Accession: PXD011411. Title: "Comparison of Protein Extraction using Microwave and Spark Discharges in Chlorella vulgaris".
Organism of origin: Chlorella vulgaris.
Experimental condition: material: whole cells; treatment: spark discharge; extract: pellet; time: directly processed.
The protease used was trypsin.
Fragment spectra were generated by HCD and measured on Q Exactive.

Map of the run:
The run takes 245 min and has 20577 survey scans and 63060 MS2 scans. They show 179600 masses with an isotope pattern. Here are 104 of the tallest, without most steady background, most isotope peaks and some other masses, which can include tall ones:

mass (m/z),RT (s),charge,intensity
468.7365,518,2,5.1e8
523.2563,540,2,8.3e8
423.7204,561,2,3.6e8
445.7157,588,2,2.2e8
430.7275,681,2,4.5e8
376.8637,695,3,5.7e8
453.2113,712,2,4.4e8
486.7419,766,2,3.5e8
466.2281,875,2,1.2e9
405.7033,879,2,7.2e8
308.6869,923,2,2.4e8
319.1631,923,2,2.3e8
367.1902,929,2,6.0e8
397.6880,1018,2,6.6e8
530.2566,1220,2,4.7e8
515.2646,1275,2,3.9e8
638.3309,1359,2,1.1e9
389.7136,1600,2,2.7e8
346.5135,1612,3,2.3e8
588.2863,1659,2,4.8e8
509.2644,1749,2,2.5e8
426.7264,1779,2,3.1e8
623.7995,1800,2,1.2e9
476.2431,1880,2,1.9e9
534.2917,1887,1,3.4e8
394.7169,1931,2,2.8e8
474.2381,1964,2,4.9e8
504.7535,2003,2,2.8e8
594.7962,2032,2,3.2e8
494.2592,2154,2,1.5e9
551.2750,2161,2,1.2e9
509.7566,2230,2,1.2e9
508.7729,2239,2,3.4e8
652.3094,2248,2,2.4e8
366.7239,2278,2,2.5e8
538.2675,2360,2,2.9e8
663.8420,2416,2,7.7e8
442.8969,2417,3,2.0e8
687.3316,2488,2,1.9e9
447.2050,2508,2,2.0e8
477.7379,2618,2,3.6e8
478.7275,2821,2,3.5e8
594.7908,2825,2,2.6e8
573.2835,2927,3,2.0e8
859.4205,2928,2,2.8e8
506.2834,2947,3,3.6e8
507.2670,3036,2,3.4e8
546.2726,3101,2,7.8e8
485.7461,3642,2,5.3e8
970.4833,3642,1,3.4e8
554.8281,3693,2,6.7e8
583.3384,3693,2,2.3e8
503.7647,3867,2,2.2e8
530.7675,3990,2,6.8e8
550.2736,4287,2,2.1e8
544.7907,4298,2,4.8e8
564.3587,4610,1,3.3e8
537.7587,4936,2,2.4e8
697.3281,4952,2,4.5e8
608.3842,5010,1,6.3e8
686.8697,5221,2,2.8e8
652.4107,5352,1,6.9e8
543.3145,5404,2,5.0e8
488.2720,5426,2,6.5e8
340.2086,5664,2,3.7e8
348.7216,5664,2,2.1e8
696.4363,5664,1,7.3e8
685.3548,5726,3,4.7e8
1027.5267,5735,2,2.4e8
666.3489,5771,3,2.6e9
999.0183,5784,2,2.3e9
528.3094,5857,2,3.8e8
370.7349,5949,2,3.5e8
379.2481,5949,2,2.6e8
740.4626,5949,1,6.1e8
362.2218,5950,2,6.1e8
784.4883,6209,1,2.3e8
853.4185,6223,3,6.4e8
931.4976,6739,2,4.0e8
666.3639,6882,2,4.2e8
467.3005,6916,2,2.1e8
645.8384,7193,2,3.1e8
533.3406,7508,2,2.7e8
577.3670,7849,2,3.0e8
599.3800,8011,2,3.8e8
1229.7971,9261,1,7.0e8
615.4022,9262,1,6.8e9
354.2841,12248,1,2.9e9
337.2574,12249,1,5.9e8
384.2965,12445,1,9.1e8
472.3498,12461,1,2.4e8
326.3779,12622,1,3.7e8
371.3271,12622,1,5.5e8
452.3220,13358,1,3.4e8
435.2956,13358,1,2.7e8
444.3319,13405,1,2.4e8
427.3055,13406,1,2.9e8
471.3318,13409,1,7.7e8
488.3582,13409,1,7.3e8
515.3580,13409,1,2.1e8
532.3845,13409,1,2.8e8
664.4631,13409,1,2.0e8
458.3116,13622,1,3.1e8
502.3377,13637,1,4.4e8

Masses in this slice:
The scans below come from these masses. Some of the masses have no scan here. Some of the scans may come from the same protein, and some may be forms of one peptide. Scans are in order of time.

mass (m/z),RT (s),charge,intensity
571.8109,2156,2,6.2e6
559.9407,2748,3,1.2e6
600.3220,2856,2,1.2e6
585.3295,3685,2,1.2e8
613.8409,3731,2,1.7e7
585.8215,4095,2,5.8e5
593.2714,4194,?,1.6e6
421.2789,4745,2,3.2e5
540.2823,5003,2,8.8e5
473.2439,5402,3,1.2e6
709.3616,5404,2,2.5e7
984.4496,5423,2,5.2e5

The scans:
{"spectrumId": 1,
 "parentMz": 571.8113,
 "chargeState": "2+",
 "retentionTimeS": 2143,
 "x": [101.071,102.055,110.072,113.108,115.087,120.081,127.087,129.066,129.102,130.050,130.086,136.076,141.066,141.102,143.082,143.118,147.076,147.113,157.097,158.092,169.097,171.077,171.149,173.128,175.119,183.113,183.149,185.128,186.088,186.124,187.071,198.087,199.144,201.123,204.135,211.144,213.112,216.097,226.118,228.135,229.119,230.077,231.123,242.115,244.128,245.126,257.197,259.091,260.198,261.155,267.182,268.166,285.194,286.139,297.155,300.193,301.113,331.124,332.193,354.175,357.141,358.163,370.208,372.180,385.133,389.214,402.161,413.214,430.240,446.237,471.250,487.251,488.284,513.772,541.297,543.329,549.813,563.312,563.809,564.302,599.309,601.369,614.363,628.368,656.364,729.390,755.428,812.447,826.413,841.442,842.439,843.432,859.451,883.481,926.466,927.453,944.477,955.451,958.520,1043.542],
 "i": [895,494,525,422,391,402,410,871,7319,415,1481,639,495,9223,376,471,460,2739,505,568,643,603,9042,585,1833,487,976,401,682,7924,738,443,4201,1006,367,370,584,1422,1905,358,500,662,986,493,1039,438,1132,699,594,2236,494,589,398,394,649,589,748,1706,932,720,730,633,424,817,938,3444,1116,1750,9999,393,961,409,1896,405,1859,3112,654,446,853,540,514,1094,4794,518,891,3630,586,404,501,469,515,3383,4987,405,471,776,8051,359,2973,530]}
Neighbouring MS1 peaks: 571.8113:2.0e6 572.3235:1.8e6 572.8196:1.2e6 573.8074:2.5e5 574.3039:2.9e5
Ion assignments:
- y1, 175.119
- y4, 430.240
- y5, 543.329
- y6, 614.363
- y7, 729.390
- y8, 843.432
- y9, 944.477
- y10, 1043.542
- b2, 199.144
- b3, 300.193
- y1-NH3, 158.092
- y2-NH3, 245.126
- y4-NH3, 413.214
- y8-NH3, 826.413
- y9-H2O, 926.466
- y9-NH3, 927.453
- a2, 171.149
- int NDA, 301.113
- int TND, 331.124
- int TNDA, 402.161
Candidates: {"VVTNDALPASR": "very strong, 99%"}

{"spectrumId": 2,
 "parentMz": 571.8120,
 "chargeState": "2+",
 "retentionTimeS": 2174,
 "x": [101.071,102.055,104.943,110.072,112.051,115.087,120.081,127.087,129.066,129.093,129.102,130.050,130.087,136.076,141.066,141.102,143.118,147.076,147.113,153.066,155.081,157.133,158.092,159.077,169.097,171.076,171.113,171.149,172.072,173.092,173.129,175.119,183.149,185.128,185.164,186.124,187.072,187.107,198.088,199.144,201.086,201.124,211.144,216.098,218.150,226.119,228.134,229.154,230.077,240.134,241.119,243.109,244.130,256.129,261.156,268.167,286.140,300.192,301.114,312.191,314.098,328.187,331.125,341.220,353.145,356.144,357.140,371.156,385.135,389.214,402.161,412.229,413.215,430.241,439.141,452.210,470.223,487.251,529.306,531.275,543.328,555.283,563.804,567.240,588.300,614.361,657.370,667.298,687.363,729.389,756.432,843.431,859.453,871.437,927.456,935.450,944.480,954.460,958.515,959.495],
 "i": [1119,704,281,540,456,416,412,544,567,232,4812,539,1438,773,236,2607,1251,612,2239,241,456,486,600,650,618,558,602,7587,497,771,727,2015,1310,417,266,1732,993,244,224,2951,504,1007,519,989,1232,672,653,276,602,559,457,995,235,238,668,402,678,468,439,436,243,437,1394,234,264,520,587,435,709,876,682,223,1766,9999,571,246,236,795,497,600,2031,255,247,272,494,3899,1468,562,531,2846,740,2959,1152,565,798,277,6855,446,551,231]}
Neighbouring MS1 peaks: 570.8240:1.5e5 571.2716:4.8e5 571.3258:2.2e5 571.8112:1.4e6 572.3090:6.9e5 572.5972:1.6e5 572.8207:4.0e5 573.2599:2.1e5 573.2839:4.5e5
The same precursor as scan 1. The peaks in common include that scan's b3, y1, y4, y5, y6, y7, y8 and y9.
Ion assignments:
- y1, 175.119
- y4, 430.241
- y5, 543.328
- y6, 614.361
- y7, 729.389
- y8, 843.431
- y9, 944.480
- b2, 199.144
- b3, 300.192
- y1-NH3, 158.092
- y4-H2O, 412.229
- y4-NH3, 413.215
- y9-NH3, 927.456
- a2, 171.149
- int AS-H2O, 141.066
- int PA-CO, 141.102
- int AL-CO, 157.133
- int AS, 159.077
- int PA, 169.097
- int VT-CO, 173.129
- int LP-CO, 183.149
- int AL, 185.128
- int DA, 187.072
- int TN-H2O, 198.088
- int VT, 201.124
- int LP, 211.144
- int TN, 216.098
- int ND, 230.077
- int PAS, 256.129
- int NDA, 301.114
- int TND, 331.125
- int TNDA, 402.161
Candidates: {"VVTNDALPASR": "very strong, 99%"}

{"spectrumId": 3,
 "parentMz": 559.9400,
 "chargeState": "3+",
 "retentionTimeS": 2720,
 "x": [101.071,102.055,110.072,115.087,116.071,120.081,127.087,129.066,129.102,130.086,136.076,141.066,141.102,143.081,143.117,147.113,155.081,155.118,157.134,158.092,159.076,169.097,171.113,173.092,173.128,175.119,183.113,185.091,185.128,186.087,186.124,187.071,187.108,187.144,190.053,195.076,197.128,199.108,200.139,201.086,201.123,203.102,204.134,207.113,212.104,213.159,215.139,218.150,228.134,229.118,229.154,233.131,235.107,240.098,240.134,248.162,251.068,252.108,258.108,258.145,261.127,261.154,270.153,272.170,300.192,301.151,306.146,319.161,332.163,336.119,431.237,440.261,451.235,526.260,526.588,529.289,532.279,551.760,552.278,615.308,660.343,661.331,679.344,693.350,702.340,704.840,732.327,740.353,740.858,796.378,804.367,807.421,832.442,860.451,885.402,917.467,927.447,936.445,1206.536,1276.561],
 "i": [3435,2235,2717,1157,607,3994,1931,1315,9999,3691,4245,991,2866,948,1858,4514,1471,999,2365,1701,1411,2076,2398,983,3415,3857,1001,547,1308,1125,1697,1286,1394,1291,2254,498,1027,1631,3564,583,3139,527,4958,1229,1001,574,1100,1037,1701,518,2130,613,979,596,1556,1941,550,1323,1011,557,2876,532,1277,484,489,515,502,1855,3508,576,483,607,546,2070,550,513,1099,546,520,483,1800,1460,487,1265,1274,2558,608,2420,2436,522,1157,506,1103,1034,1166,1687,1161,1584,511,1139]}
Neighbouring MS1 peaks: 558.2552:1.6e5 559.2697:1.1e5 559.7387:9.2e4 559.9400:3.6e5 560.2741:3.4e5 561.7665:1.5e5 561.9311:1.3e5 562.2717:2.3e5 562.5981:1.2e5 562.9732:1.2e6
Ion assignments:
- y1, 147.113
- y2, 204.134
- y3, 319.161
- y13++, 704.840
- y14++, 740.353
- y15+++, 526.260
- b2, 199.108
- y1-H2O, 129.102
- y1-NH3, 130.086
- y2-H2O, 186.124
- y2-NH3, 187.108
- y3-H2O, 301.151
- y10-H2O++, 552.278
- a2, 171.113
- E immonium, 102.055
- Y immonium, 136.076
- y14++ isotope, 740.858
Candidates: {"TPASAERPTGDYIN(+0.98)GK": "strong, 90%"}

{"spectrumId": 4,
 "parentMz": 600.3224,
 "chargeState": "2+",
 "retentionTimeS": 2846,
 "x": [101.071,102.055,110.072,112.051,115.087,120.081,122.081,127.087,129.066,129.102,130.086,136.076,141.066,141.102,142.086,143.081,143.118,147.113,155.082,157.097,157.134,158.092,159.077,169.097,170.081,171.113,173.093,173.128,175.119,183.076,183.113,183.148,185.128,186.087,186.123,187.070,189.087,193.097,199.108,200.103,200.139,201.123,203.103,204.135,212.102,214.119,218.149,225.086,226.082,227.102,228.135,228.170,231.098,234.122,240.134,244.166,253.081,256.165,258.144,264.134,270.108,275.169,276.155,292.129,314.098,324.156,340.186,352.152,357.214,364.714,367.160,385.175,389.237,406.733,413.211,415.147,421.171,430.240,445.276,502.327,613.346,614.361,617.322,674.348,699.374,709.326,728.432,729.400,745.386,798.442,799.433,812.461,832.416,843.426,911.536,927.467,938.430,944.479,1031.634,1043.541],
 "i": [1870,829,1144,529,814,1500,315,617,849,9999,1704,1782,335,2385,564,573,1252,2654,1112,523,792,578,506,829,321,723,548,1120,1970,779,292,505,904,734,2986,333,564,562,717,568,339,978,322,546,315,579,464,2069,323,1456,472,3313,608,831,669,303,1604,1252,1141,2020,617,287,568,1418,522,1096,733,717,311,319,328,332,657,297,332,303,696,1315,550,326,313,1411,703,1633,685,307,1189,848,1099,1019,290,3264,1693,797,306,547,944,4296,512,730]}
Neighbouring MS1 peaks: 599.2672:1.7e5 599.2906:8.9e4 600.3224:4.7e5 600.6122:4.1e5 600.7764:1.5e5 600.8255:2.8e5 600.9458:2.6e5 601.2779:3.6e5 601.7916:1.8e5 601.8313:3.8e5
Compared with scan 2, the neutral mass is about 57.02 Da heavier. Recurring here: that scan's y1, y4, y6, y8 and y9. Shifted by that mass: scan 2's b2 to 256.165, b3 to 357.214.
Ion assignments:
- y1, 175.119
- y4, 430.240
- y6, 614.361
- y8, 843.426
- y9, 944.479
- y10, 1043.541
- b1, 157.097
- b2, 256.165
- b3, 357.214
- y1-NH3, 158.092
- y4-NH3, 413.211
- a1, 129.102
- a2, 228.170
Candidates: {"(+57.02)-VVTNDALPASR": "moderate, 80%"}

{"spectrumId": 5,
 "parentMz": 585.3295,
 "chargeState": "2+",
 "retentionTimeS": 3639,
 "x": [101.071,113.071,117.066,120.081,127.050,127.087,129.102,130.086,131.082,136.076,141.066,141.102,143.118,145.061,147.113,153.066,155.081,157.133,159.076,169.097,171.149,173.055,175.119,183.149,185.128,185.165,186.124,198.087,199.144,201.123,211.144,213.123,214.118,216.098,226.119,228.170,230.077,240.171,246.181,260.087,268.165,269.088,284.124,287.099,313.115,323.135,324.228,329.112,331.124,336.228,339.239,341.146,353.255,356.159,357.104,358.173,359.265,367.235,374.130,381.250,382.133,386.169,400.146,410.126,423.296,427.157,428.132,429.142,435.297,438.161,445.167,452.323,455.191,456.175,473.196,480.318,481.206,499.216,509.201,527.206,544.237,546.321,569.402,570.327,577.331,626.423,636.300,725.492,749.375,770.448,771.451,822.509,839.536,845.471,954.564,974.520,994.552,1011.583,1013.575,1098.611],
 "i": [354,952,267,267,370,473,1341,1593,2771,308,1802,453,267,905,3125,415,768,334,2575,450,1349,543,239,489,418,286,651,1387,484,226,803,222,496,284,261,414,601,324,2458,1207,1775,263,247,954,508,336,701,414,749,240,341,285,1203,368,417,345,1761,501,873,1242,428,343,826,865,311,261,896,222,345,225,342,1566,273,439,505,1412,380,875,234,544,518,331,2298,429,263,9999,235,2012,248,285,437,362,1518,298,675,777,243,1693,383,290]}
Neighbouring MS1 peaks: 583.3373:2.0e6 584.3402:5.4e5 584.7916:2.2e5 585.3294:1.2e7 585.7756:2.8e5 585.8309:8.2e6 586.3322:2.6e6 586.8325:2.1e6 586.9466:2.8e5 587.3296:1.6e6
Ion assignments:
- y1, 147.113
- y2, 246.181
- y3, 359.265
- y5, 569.402
- y6, 626.423
- y7, 725.492
- y8, 839.536
- y9, 954.564
- y10, 1011.583
- y11, 1098.611
- b2, 159.076
- b3, 216.098
- b4, 331.124
- b5, 445.167
- b6, 544.237
- y1-H2O, 129.102
- y1-NH3, 130.086
- y2-H2O, 228.170
- y8-NH3, 822.509
- y10-NH3, 994.552
- b2-H2O, 141.066
- b3-H2O, 198.087
- b4-H2O, 313.115
- b5-H2O, 427.157
- b6-NH3, 527.206
- a2, 131.082
- int SG-CO, 117.066
- int SG-H2O, 127.050
- int GP-CO, 127.087
- int SG, 145.061
- int GP, 155.081
- int GD, 173.055
- int PL-CO, 183.149
- int NV-CO, 186.124
- int PL, 211.144
- int NV, 214.118
- int DN, 230.077
- int SGD, 260.087
- int GPL, 268.165
- int GDN, 287.099
- int PLL, 324.228
- int VGPL, 367.235
- int SGDN, 374.130
- int GPLL, 381.250
- int GDNV, 386.169
- int PLLV, 423.296
Candidates: {"ASGDNVGPLLVK": "very strong, 99%"}

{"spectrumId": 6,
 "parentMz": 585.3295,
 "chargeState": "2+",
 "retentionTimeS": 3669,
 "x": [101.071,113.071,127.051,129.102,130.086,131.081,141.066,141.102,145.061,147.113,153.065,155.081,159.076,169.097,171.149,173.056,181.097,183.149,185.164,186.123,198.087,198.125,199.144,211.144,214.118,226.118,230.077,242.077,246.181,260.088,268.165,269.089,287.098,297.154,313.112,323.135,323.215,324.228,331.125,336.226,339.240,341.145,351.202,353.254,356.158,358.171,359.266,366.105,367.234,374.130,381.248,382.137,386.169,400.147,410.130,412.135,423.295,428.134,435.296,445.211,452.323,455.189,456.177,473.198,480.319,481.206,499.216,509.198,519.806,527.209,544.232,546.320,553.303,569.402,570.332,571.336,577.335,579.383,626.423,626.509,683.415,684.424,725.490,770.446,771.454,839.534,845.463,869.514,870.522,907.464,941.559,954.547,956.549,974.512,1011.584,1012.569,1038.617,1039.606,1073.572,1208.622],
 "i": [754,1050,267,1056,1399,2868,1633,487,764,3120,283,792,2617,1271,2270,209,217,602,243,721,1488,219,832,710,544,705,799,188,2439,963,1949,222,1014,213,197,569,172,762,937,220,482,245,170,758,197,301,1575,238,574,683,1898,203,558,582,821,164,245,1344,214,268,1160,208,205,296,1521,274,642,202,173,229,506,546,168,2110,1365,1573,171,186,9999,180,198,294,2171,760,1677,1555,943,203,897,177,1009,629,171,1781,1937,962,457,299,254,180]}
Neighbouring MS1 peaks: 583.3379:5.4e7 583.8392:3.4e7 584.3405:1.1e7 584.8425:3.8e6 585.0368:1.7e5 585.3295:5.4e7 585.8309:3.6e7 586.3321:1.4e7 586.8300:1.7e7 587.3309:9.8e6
The same precursor as scan 5. Recurring here: scan 5's y1, y2, y3, y5, y6, y7, y8 and y10.
Ion assignments:
- y1, 147.113
- y2, 246.181
- y3, 359.266
- y5, 569.402
- y6, 626.423
- y7, 725.490
- y8, 839.534
- y10, 1011.584
- b2, 159.076
- b4, 331.125
- b6, 544.232
- y1-H2O, 129.102
- y1-NH3, 130.086
- b2-H2O, 141.066
- b3-H2O, 198.087
- b4-H2O, 313.112
- b6-NH3, 527.209
- a2, 131.081
- int SG-H2O, 127.051
- int SG, 145.061
- int GP, 155.081
- int GD, 173.056
- int PL-CO, 183.149
- int NV-CO, 186.123
- int PL, 211.144
- int NV, 214.118
- int DN, 230.077
- int SGD-H2O, 242.077
- int SGD, 260.088
- int GPL, 268.165
- int GDN, 287.098
- int PLL, 324.228
- int VGPL, 367.234
- int SGDN, 374.130
- int GPLL, 381.248
- int GDNV, 386.169
- int PLLV, 423.295
Candidates: {"ASGDNVGPLLVK": "very strong, 99%"}

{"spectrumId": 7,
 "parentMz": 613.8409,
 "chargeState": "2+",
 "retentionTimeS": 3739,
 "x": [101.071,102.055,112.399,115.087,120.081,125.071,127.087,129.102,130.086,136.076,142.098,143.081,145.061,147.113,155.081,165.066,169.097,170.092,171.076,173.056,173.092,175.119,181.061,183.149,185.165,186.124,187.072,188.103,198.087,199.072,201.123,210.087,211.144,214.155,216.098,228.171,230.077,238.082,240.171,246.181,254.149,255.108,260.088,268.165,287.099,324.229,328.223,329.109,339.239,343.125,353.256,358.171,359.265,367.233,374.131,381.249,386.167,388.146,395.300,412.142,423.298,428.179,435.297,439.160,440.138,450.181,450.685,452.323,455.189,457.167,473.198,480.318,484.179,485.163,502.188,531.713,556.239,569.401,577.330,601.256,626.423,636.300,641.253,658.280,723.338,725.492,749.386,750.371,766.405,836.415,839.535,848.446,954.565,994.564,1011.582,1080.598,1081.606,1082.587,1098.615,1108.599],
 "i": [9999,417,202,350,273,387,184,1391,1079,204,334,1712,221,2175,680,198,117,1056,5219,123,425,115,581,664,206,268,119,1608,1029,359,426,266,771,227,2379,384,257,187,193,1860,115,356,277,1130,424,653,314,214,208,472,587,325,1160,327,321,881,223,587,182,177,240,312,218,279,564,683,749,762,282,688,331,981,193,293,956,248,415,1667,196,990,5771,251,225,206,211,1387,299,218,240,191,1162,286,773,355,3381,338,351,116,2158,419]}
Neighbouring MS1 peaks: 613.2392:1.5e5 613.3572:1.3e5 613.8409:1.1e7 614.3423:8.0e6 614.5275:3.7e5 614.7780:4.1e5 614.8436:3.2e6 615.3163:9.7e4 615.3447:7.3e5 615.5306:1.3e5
Compared with scan 5, this peptide measures about 57.02 Da heavier. The peaks in common include that scan's y3, y5, y6, y7, y8, y9, y10 and y11. Moved by the same mass: scan 5's b2 to 216.098, b4 to 388.146, b5 to 502.188, b6 to 601.256.
Ion assignments:
- y1, 147.113
- y2, 246.181
- y3, 359.265
- y5, 569.401
- y6, 626.423
- y7, 725.492
- y8, 839.535
- y9, 954.565
- y10, 1011.582
- y11, 1098.615
- b2, 216.098
- b4, 388.146
- b5, 502.188
- b6, 601.256
- b7, 658.280
- y1-H2O, 129.102
- y1-NH3, 130.086
- y2-H2O, 228.171
- y10-NH3, 994.564
- y11-H2O, 1080.598
- b2-H2O, 198.087
- b3-H2O, 255.108
- b5-H2O, 484.179
- b5-NH3, 485.163
- b7-NH3, 641.253
- a1, 101.071
- a2, 188.103
- int GP-CO, 127.087
- int SG, 145.061
- int GP, 155.081
- int GD, 173.056
- int PL-CO, 183.149
- int PL, 211.144
- int DN, 230.077
- int VGP, 254.149
- int SGD, 260.088
- int GPL, 268.165
- int GDN, 287.099
- int PLL, 324.229
- int VGPL, 367.233
- int SGDN, 374.131
- int GPLL, 381.249
- int GDNV, 386.167
- int PLLV, 423.298
- y11-H2O isotope, 1081.606
Candidates: {"(+57.02)-ASGDNVGPLLVK": "moderate, 75%"}

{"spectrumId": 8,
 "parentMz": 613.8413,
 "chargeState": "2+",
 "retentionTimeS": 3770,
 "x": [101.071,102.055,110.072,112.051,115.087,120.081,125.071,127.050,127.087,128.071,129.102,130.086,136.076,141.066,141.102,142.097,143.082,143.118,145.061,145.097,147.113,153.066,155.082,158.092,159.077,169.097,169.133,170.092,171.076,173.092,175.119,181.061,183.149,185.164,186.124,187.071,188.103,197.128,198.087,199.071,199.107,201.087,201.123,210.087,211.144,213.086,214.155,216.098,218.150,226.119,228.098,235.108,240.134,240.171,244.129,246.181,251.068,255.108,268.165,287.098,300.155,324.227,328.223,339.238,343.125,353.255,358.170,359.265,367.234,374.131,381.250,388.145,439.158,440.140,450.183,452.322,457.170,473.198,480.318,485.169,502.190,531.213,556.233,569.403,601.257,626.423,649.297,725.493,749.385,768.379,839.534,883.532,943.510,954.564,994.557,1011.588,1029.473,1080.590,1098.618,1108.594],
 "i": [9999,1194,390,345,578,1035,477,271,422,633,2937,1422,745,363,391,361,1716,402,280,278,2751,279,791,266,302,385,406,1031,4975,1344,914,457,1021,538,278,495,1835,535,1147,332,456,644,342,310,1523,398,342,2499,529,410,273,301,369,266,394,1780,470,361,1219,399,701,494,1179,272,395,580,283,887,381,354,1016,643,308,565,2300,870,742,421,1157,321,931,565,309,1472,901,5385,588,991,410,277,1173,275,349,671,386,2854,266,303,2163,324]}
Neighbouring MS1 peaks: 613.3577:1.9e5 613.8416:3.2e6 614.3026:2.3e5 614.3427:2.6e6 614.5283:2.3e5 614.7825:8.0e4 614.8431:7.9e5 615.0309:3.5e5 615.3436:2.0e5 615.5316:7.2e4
Against scan 5, the neutral mass is about 57.02 Da heavier. The peaks in common include scan 5's y3, y5, y6, y7, y8, y9, y10 and y11. Shifted by that mass: scan 5's b2 to 216.098, b4 to 388.145, b5 to 502.190, b6 to 601.257.
Ion assignments:
- y1, 147.113
- y2, 246.181
- y3, 359.265
- y5, 569.403
- y6, 626.423
- y7, 725.493
- y8, 839.534
- y9, 954.564
- y10, 1011.588
- y11, 1098.618
- b2, 216.098
- b4, 388.145
- b5, 502.190
- b6, 601.257
- y1-H2O, 129.102
- y1-NH3, 130.086
- y10-NH3, 994.557
- b2-H2O, 198.087
- b3-H2O, 255.108
- a1, 101.071
- a2, 188.103
- int SG-H2O, 127.050
- int GP-CO, 127.087
- int SG, 145.061
- int GP, 155.082
- int PL-CO, 183.149
- int PL, 211.144
- int GPL, 268.165
- int GDN, 287.098
- int PLL, 324.227
- int VGPL, 367.234
- int SGDN, 374.131
- int GPLL, 381.250
Candidates: {"(+57.02)-ASGDNVGPLLVK": "moderate, 80%"}

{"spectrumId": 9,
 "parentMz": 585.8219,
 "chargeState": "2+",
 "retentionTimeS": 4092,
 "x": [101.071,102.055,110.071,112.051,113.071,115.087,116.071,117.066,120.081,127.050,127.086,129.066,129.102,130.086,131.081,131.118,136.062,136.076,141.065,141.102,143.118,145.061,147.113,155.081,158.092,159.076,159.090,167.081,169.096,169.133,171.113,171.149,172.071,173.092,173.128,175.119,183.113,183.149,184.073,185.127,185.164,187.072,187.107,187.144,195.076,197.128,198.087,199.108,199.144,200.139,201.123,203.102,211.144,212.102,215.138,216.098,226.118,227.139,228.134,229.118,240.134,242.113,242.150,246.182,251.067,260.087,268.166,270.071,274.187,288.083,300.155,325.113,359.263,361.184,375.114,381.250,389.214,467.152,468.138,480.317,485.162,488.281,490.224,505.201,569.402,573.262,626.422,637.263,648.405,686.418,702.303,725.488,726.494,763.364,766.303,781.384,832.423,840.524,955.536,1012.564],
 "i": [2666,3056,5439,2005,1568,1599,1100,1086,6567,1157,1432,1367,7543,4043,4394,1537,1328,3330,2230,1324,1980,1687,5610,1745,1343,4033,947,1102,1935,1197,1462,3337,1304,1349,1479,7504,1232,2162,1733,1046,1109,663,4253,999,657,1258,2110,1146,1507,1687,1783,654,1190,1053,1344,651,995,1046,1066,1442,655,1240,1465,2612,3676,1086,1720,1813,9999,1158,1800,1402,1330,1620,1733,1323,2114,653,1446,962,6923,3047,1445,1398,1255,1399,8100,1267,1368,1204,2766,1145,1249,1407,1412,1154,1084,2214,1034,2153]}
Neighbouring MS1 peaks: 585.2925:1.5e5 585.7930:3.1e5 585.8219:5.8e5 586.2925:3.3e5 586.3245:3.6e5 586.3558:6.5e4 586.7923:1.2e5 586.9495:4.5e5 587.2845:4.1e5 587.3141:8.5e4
Against scan 5, this peptide measures about 0.98 Da heavier. The peaks in common include scan 5's b2, b3, y1, y2, y3, y5, y6 and y7. Moved by the same mass: that scan's y8 to 840.524, y9 to 955.536, y10 to 1012.564.
Ion assignments:
- y1, 147.113
- y2, 246.182
- y3, 359.263
- y5, 569.402
- y6, 626.422
- y7, 725.488
- y8, 840.524
- y9, 955.536
- y10, 1012.564
- b2, 159.076
- b3, 216.098
- y1-H2O, 129.102
- y1-NH3, 130.086
- b2-H2O, 141.065
- b3-H2O, 198.087
- a2, 131.081
- int SGD, 260.087
- int GPL, 268.166
- int GDN(+0.98), 288.083
- int SGDN(+0.98), 375.114
- int GPLL, 381.250
Candidates: {"ASGDN(+0.98)VGPLLVK": "very strong, 99%"}

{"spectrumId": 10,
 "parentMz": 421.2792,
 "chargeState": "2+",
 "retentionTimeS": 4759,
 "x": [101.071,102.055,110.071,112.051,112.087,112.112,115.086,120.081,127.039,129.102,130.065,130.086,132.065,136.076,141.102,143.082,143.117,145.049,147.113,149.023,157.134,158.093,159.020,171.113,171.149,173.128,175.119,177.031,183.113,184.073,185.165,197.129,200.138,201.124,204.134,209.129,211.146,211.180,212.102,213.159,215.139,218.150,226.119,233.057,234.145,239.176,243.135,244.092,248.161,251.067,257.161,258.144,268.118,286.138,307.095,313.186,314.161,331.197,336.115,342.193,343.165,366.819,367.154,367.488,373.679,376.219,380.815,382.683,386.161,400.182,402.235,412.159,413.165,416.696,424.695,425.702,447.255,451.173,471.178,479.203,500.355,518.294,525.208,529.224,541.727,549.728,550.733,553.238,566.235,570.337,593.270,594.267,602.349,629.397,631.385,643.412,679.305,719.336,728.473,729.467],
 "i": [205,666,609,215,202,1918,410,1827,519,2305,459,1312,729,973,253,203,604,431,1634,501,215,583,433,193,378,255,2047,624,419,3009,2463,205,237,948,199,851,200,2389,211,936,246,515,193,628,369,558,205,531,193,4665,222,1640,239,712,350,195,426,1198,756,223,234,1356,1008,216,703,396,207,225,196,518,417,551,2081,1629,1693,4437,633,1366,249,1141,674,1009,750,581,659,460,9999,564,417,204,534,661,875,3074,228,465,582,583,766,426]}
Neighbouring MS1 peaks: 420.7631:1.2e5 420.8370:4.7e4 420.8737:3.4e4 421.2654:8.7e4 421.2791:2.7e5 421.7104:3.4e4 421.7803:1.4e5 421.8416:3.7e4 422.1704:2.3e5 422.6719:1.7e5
Ion assignments:
- y1, 175.119
- y4, 500.355
- y5, 629.397
- b2, 213.159
- y1-NH3, 158.093
- y2-NH3, 257.161
- a2, 185.165
- E immonium, 102.055
- R-NH3 immonium, 112.087
Candidates: {"LVELLVR": "strong, 90%"}

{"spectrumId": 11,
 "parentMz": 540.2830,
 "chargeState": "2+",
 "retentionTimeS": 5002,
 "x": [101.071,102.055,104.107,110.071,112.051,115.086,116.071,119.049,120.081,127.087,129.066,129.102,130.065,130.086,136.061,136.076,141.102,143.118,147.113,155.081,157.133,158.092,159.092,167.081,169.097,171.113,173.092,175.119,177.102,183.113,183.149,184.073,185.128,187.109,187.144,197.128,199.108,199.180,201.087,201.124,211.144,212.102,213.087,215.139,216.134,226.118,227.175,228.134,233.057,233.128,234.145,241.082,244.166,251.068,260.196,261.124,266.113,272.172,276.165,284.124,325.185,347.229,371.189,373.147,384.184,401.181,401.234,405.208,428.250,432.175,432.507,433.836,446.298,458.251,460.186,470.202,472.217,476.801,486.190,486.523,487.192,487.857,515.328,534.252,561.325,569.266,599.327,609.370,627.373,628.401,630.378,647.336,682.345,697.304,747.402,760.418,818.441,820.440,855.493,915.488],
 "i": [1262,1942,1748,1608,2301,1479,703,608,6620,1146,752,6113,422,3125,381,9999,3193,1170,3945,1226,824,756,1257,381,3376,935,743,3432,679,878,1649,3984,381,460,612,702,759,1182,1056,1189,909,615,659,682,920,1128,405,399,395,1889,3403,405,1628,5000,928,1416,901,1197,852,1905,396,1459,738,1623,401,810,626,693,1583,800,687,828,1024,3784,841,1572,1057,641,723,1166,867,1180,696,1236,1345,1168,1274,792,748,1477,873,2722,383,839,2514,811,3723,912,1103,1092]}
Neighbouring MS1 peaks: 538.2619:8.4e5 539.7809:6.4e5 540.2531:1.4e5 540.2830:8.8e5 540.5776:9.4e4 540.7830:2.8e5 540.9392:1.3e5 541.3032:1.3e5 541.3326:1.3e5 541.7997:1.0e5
Ion assignments:
- y1, 147.113
- y2, 234.145
- y3, 347.229
- y4, 446.298
- y5, 561.325
- y6, 747.402
- y7, 818.441
- y8, 915.488
- y8++, 458.251
- b2, 261.124
- y1-H2O, 129.102
- y1-NH3, 130.086
- y2-H2O, 216.134
- y4-NH3++, 215.139
- a2, 233.128
- int WDV, 401.181
- int PAWD, 470.202
- int AWDV, 472.217
- Y immonium, 136.076
- W immonium, 159.092
Candidates: {"YPAWDVISK with an M+1 precursor": "very strong, 99%"}

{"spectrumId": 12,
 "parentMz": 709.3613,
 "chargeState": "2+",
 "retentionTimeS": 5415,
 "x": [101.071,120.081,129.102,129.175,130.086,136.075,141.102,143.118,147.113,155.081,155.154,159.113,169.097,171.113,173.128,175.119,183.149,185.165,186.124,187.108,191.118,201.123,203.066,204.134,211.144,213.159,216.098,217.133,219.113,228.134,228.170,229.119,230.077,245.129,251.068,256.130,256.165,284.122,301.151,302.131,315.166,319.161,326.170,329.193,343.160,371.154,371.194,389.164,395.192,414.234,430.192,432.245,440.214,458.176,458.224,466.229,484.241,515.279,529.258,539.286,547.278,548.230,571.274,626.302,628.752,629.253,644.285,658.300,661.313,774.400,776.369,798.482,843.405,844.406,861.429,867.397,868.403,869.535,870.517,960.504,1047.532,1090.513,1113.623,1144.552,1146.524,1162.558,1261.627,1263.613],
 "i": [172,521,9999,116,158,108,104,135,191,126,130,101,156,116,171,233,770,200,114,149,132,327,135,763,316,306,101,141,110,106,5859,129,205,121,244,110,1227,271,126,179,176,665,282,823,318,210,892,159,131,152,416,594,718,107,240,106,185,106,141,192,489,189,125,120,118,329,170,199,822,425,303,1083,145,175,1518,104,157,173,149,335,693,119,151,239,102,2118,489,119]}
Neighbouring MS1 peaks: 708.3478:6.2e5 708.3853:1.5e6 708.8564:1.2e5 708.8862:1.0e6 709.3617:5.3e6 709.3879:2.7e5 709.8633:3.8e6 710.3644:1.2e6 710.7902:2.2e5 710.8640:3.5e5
Ion assignments:
- y1, 147.113
- y2, 204.134
- y3, 319.161
- y4, 432.245
- y6, 661.313
- y7, 774.400
- y8, 861.429
- y9, 960.504
- y10, 1047.532
- y11, 1162.558
- y12, 1261.627
- b2, 256.165
- b3, 371.194
- b4, 458.224
- y1-NH3, 130.086
- y2-H2O, 186.124
- y2-NH3, 187.108
- y3-H2O, 301.151
- y4-H2O, 414.234
- y5-H2O, 529.258
- y6-NH3, 644.285
- y8-NH3, 844.406
- y11-H2O, 1144.552
- b4-H2O, 440.214
- b5-H2O, 539.286
- a1, 129.102
- a2, 228.170
- int SL-CO, 173.128
- int SL, 201.123
- int DS, 203.066
- int LN, 228.134
- int DL, 229.119
- int ND, 230.077
- int SLN, 315.166
- int LND, 343.160
- int DSVS, 389.164
- int SLND, 430.192
Candidates: {"(+57.02)-VVDSVSLNDLDGK": "strong, 85%"}

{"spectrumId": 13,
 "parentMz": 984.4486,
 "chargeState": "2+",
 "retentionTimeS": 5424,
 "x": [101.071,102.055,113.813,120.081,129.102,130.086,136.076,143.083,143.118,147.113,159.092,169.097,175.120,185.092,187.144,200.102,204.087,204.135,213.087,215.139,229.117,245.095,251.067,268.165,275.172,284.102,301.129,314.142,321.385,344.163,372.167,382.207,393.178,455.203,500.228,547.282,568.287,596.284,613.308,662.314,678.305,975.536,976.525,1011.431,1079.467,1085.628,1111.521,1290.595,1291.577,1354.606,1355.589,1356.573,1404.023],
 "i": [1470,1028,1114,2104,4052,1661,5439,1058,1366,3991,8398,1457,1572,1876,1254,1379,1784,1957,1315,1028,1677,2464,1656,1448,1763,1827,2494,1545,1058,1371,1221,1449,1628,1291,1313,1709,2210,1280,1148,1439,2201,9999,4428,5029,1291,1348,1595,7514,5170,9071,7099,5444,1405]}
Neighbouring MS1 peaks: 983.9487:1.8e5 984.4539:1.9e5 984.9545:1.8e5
Ion assignments:
- y1, 147.113
- y2, 204.135
- y3, 275.172
- y6, 547.282
- y7, 662.314
- y10, 1011.431
- y13, 1354.606
- b2, 301.129
- b3, 372.167
- b5, 500.228
- b6, 613.308
- y1-H2O, 129.102
- y1-NH3, 130.086
- y13-CH4SO, 1290.595
- b2-NH3, 284.102
- b6-NH3, 596.284
- int AAG, 200.102
- int GLP, 268.165
- int PM(+15.99)V, 344.163
- E immonium, 102.055
- Y immonium, 136.076
- W immonium, 159.092
Candidates: {"WNAAGLPM(+15.99)VGEYDASNAGK with an M+1 precursor": "very strong, 98%"}

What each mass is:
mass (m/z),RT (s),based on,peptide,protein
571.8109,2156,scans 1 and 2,VVTNDALPASR,Rhodanese domain-containing protein (A0A9D4YTY5)
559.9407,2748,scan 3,TPASAERPTGDYIN(+0.98)GK,Rhodanese domain-containing protein (A0A9D4YTY5)
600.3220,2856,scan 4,(+57.02)-VVTNDALPASR (uncertain),"Rhodanese domain-containing protein (A0A9D4YTY5), if the peptide is right"
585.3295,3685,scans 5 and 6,ASGDNVGPLLVK,Iron-binding zinc finger CDGSH type domain-containing protein (A0A9D4TSB6)
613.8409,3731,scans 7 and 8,(+57.02)-ASGDNVGPLLVK (uncertain),"Iron-binding zinc finger CDGSH type domain-containing protein (A0A9D4TSB6), if the peptide is right"
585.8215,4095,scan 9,ASGDN(+0.98)VGPLLVK,Iron-binding zinc finger CDGSH type domain-containing protein (A0A9D4TSB6)
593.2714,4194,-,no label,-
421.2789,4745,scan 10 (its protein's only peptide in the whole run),LVELLVR,rps7 (rests on one peptide)
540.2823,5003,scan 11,YPAWDVISK with an M+1 precursor,Rhodanese domain-containing protein (A0A9D4YTY5)
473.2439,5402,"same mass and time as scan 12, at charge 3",(+57.02)-VVDSVSLNDLDGK,Iron-binding zinc finger CDGSH type domain-containing protein (A0A9D4TSB6)
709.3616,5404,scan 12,(+57.02)-VVDSVSLNDLDGK,Iron-binding zinc finger CDGSH type domain-containing protein (A0A9D4TSB6)
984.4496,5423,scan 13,WNAAGLPM(+15.99)VGEYDASNAGK with an M+1 precursor,Rhodanese domain-containing protein (A0A9D4YTY5)

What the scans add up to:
- Scans 1, 2, 3, 11 and 13: 4 peptides of Rhodanese domain-containing protein (D9Q98_008671, A0A9D4YTY5). These scans cover residues 47-55, 181-191 and 202-236 of its 236 residues. Scan 4 may belong here too.
- Scans 5, 6, 9 and 12: 2 peptides of Iron-binding zinc finger CDGSH type domain-containing protein (D9Q98_003208, A0A9D4TSB6). These scans cover residues 48-60 and 87-98 of its 101 residues. Scans 7 and 8 may belong here too.